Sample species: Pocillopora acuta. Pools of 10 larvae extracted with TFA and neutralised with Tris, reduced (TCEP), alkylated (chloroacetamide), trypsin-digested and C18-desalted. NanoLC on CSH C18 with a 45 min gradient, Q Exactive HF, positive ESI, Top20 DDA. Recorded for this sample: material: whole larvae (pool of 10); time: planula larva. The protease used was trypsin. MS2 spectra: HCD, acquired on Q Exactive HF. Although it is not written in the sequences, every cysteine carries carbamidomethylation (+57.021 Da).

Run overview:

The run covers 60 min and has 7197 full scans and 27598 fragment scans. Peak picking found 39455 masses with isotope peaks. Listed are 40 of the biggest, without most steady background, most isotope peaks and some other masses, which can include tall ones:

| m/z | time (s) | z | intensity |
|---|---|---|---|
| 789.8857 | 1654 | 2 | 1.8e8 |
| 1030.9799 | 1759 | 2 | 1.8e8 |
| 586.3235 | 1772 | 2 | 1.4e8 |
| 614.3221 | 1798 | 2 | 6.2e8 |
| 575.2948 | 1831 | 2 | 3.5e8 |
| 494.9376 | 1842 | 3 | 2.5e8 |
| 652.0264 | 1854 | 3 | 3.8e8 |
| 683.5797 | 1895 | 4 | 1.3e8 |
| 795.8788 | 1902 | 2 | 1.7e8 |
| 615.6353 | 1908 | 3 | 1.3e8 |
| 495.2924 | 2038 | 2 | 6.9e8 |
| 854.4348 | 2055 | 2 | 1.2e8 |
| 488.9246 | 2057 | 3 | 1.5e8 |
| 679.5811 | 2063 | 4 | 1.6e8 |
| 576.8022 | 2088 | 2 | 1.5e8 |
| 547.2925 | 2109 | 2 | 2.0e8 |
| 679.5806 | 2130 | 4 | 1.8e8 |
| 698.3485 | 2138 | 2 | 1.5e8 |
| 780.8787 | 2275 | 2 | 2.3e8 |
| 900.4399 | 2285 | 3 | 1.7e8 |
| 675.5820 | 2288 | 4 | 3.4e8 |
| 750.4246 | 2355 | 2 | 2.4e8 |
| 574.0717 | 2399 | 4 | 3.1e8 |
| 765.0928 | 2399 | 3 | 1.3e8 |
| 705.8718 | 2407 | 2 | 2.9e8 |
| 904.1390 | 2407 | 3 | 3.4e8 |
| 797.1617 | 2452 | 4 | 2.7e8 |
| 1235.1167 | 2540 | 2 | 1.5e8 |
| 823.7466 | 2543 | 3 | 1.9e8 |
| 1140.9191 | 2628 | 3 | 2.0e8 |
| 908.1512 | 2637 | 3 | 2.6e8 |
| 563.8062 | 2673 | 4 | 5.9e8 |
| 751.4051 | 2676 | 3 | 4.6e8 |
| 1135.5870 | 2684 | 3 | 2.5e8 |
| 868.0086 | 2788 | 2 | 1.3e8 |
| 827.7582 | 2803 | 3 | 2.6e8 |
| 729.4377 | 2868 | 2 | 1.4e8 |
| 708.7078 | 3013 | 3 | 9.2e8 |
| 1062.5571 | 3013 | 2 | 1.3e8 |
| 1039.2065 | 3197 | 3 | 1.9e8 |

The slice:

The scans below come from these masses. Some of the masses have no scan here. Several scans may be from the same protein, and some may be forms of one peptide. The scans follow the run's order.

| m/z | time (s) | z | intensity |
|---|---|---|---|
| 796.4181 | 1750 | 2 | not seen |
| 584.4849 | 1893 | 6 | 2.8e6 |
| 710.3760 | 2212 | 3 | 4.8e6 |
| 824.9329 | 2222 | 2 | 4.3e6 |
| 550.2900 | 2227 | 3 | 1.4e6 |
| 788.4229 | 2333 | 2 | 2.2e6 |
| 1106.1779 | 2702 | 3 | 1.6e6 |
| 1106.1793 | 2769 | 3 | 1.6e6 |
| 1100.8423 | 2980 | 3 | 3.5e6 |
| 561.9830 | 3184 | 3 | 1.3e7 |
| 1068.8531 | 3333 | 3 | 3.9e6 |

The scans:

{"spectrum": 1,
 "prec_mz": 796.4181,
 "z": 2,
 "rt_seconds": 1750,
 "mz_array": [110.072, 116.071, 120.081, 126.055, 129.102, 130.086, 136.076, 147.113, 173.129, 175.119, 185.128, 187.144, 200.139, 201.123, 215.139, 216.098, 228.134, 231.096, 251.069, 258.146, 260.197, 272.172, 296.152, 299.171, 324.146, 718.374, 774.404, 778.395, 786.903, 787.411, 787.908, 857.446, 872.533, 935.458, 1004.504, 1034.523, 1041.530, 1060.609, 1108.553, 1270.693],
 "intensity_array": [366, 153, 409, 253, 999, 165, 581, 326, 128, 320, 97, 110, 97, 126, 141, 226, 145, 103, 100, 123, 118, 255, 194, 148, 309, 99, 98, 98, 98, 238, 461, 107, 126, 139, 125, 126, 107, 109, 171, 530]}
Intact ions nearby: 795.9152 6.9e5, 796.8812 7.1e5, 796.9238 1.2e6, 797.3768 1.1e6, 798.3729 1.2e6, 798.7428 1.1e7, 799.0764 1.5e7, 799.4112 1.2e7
Proposed peptides:
#1 LTTELVEVM[Oxidation]QGVEK, 0.90
Peak assignments: 129.102 = y1-H2O | 130.086 = y1-NH3 | 147.113 = y1 | 187.144 = a2 | 215.139 = b2 | 258.146 = y2-H2O | 787.411 = precursor-H2O++ | 787.908 = precursor-NH3++ | 935.458 = y8 | 1034.523 = y9

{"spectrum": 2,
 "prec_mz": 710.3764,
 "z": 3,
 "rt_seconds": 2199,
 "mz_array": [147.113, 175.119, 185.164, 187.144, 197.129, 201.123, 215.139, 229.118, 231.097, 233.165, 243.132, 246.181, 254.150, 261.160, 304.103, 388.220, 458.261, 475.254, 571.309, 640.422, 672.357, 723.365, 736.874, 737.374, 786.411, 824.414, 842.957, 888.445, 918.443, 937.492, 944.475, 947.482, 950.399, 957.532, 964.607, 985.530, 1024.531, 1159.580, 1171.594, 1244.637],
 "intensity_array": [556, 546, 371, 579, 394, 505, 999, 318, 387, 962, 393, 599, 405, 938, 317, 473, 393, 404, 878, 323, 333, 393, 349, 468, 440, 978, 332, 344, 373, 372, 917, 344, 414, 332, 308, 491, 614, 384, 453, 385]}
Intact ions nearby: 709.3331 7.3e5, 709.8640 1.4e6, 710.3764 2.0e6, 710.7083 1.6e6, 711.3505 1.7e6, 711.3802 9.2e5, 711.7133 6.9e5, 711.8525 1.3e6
Proposed peptides:
#1 LTTELVEVMQGVEKNPDVK, 0.99
Peak assignments: 147.113 = y1 | 187.144 = a2 | 197.129 = b2-H2O | 215.139 = b2 | 246.181 = y2 | 458.261 = y4 | 672.357 = y12++ | 736.874 = y13++ | 737.374 = y13++ 13C | 842.957 = y15++ | 985.530 = y9 | 1244.637 = y11

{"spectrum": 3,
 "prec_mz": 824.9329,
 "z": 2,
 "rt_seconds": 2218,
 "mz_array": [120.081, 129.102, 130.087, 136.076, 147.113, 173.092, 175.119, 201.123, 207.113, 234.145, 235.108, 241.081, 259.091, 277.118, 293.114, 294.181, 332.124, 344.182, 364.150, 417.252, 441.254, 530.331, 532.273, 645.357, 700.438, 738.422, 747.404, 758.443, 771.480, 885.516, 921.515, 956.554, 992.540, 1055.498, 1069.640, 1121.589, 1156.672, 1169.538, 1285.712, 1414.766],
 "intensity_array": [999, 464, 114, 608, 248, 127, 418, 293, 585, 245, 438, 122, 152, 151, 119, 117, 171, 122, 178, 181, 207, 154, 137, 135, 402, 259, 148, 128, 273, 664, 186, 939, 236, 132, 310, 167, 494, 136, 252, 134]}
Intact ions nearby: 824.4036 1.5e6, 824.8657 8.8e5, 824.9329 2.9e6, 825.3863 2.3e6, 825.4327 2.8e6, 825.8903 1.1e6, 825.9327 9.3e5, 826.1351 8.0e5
Proposed peptides:
#1 AYEESLANAGLILER, 0.99
Peak assignments: 136.076 = immonium Y | 175.119 = y1 | 201.123 = int SL | 207.113 = a2 | 235.108 = b2 | 241.081 = int EE-H2O | 259.091 = int EE | 293.114 = int YE | 364.150 = b3 | 417.252 = y3 | 530.331 = y4 | 700.438 = y6 | 771.480 = y7 | 885.516 = y8 | 956.554 = y9 | 1069.640 = y10 | 1156.672 = y11 | 1285.712 = y12 | 1414.766 = y13

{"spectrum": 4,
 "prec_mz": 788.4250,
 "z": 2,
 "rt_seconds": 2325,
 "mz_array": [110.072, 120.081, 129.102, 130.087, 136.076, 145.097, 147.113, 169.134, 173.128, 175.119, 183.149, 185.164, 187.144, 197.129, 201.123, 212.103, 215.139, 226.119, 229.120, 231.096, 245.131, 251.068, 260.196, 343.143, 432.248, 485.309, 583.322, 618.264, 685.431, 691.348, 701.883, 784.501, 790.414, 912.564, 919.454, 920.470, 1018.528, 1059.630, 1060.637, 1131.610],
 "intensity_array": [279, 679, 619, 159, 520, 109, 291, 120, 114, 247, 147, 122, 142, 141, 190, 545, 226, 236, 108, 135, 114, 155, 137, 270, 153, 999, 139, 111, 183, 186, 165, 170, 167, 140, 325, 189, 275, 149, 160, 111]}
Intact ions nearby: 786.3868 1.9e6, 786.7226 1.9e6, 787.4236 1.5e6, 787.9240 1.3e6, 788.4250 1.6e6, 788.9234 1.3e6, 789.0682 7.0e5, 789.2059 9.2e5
Relative to scan 1, the neutral mass is about 15.99 Da lighter. The peaks in common include that scan's b2 and y1. Moved by the same mass: that scan's y8 to 919.454, y9 to 1018.528.
Proposed peptides:
#1 LTTELVEVMQGVEK, 0.90
Peak assignments: 129.102 = y1-H2O | 130.087 = y1-NH3 | 147.113 = y1 | 187.144 = a2 | 197.129 = b2-H2O | 215.139 = b2 | 432.248 = y4 | 691.348 = y6 | 790.414 = y7 | 919.454 = y8 | 1018.528 = y9 | 1131.610 = y10

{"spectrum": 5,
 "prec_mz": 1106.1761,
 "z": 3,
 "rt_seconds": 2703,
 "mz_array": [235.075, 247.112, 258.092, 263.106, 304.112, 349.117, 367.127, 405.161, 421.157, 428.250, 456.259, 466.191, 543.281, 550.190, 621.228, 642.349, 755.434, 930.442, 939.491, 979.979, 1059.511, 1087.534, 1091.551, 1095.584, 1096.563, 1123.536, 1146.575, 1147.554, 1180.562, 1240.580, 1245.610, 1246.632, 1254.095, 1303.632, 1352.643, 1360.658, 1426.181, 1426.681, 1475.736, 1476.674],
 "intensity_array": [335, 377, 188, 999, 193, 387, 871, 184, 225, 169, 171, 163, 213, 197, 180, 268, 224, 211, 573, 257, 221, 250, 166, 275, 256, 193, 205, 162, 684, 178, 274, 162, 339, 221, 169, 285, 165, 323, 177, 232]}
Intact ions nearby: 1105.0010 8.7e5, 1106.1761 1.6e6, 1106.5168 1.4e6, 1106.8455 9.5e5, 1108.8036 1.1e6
Proposed peptides:
#1 AKEVDVLFEDVGEHAGYVNTADFVNMVM[Oxidation]SN, 0.90
Peak assignments: 235.075 = int M[Oxidation]S | 247.112 = int VM[Oxidation] | 263.106 = int DF | 349.117 = y3-H2O | 367.127 = y3 | 428.250 = b4 | 466.191 = y4 | 543.281 = b5 | 642.349 = b6 | 755.434 = b7 | 930.442 = b17++ | 979.979 = b18++ | 1087.534 = b20++ | 1146.575 = b10 | 1180.562 = b22++ | 1254.095 = b23++ | 1303.632 = b24++ | 1360.658 = b25++ | 1426.181 = b26++ | 1426.681 = b26++ 13C

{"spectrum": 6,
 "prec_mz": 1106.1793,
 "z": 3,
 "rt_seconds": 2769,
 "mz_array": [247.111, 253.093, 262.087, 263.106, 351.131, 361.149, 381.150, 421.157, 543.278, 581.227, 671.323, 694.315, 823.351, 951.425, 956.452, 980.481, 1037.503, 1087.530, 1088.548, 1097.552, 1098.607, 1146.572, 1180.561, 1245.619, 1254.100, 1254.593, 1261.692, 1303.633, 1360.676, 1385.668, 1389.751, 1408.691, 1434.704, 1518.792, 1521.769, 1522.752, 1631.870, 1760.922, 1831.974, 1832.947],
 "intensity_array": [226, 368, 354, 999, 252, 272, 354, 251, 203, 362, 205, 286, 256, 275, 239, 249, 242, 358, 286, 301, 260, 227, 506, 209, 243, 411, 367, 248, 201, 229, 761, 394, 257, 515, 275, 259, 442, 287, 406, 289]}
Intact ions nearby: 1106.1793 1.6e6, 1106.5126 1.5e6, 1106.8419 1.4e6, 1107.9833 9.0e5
The same precursor as scan 5. A modification may sit on another residue here, which would move the fragments between the two sites. Recurring here: scan 5's b5, b10, b20++, b22++, b23++ and b24++.
Proposed peptides:
#1 AKEVDVLFEDVGEHAGYVNTADFVNM[Oxidation]VMSN, 0.70
#2 AKEVDVLFEDVGEHAGYVNTADFVNMVM[Oxidation]SN, 0.15
These differ only in where the modification sits.
Peak assignments for the leading candidate: 351.131 = y3 | 543.278 = b5 | 1087.530 = b20++ | 1146.572 = b10 | 1180.561 = b22++ | 1254.100 = b23++ | 1254.593 = b23++ 13C | 1303.633 = b24++
Probable co-eluting peptide: DHQAELEGAYNELLQLAAAR, charge 2, m/z 1106.56; its peaks: 253.093 = b2 | 381.150 = b3 | 694.315 = b6 | 951.425 = b9 | 1261.692 = y11 | 1389.751 = y13 | 1518.792 = y14 | 1760.922 = y16 | 1831.974 = y17

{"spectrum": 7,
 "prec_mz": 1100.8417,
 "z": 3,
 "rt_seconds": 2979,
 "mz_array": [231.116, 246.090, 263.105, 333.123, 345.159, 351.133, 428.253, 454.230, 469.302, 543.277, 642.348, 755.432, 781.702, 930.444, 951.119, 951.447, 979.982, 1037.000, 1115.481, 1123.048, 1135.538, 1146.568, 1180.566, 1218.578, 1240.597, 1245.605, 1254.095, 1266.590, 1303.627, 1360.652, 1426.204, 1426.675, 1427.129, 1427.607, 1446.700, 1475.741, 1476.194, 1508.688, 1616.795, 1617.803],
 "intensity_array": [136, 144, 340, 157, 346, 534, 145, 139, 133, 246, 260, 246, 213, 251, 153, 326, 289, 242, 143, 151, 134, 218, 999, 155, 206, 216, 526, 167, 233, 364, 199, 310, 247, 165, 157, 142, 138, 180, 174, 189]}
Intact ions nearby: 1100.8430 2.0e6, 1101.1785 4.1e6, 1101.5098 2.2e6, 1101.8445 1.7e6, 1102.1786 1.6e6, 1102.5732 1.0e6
Compared with scan 5, this peptide measures about 16.00 Da lighter. The peaks in common include that scan's b7, b10, b17++, b18++, b22++, b23++, b24++ and b25++. Moved by the same mass: that scan's y3 to 351.133.
Proposed peptides:
#1 AKEVDVLFEDVGEHAGYVNTADFVNMVMSN, 0.90
Peak assignments: 231.116 = int MV | 246.090 = int NM | 263.105 = int DF | 333.123 = y3-H2O | 345.159 = int VNM | 351.133 = y3 | 428.253 = b4 | 543.277 = b5 | 642.348 = b6 | 755.432 = b7 | 930.444 = b17++ | 979.982 = b18++ | 1037.000 = b19++ | 1123.048 = b21++ | 1146.568 = b10 | 1180.566 = b22++ | 1254.095 = b23++ | 1303.627 = b24++ | 1360.652 = b25++

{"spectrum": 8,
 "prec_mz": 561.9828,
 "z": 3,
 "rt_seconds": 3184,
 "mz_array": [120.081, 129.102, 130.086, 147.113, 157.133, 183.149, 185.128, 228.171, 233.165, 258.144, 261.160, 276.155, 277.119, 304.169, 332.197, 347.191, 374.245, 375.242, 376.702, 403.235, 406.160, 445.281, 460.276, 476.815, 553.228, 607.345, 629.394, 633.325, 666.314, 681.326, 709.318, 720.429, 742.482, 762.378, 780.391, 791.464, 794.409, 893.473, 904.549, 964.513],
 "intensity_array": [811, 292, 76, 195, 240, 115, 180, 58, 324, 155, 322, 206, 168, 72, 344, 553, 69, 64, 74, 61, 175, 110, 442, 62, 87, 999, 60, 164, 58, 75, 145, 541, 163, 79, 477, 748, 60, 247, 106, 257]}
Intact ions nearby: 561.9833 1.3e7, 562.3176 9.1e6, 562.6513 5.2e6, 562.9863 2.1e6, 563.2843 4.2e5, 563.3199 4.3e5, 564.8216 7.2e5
Proposed peptides:
#1 VKFEEFLAIFLAEK, 0.99
Peak assignments: 120.081 = immonium F | 129.102 = y1-H2O | 130.086 = y1-NH3 | 147.113 = y1 | 157.133 = int LA-CO | 185.128 = int LA | 228.171 = b2 | 233.165 = int FL-CO | 258.144 = y2-H2O | 261.160 = int FL | 276.155 = y2 | 277.119 = int FE | 332.197 = int FLA | 347.191 = y3 | 374.245 = int IFL | 375.242 = b3 | 406.160 = int FEE | 445.281 = int FLAI | 460.276 = y4 | 553.228 = int FEEF | 607.345 = y5 | 633.325 = b5 | 720.429 = y6 | 762.378 = b6-H2O | 780.391 = b6 | 791.464 = y7 | 893.473 = b7 | 904.549 = y8 | 964.513 = b8

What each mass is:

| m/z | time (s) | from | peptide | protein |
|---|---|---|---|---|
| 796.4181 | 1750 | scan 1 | LTTELVEVM[Oxidation]QGVEK | Trifunctional enzyme subunit alpha, mitochondrial (A0A3M6TTN7) |
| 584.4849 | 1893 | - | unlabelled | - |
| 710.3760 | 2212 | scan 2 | LTTELVEVMQGVEKNPDVK | Trifunctional enzyme subunit alpha, mitochondrial (A0A3M6TTN7) |
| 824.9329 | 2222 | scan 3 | AYEESLANAGLILER | Anoctamin (A0A3M6UA15) |
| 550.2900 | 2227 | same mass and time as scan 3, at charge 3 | AYEESLANAGLILER | Anoctamin (A0A3M6UA15) |
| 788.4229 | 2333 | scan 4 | LTTELVEVMQGVEK | Trifunctional enzyme subunit alpha, mitochondrial (A0A3M6TTN7) |
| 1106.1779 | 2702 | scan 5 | AKEVDVLFEDVGEHAGYVNTADFVNMVM[Oxidation]SN | EF-hand domain-containing protein (A0A3M6UFQ5) |
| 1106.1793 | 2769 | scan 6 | AKEVDVLFEDVGEHAGYVNTADFVNM[Oxidation]VMSN (site uncertain) | EF-hand domain-containing protein (A0A3M6UFQ5) |
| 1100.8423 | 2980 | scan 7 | AKEVDVLFEDVGEHAGYVNTADFVNMVMSN | EF-hand domain-containing protein (A0A3M6UFQ5) |
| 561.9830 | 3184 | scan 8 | VKFEEFLAIFLAEK | EF-hand domain-containing protein (A0A3M6UFQ5) |
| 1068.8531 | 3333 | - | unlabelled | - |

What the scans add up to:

- Scans 1, 2 and 4: 2 peptides of Trifunctional enzyme subunit alpha, mitochondrial (pdam_00012738, A0A3M6TTN7, Pocillopora damicornis). These scans cover residues 70-88 of its 754 residues.
- Scans 5, 6, 7 and 8: 2 peptides of EF-hand domain-containing protein (pdam_00015539, A0A3M6UFQ5, Pocillopora damicornis). These scans cover residues 60-73 and 117-146 of its 146 residues.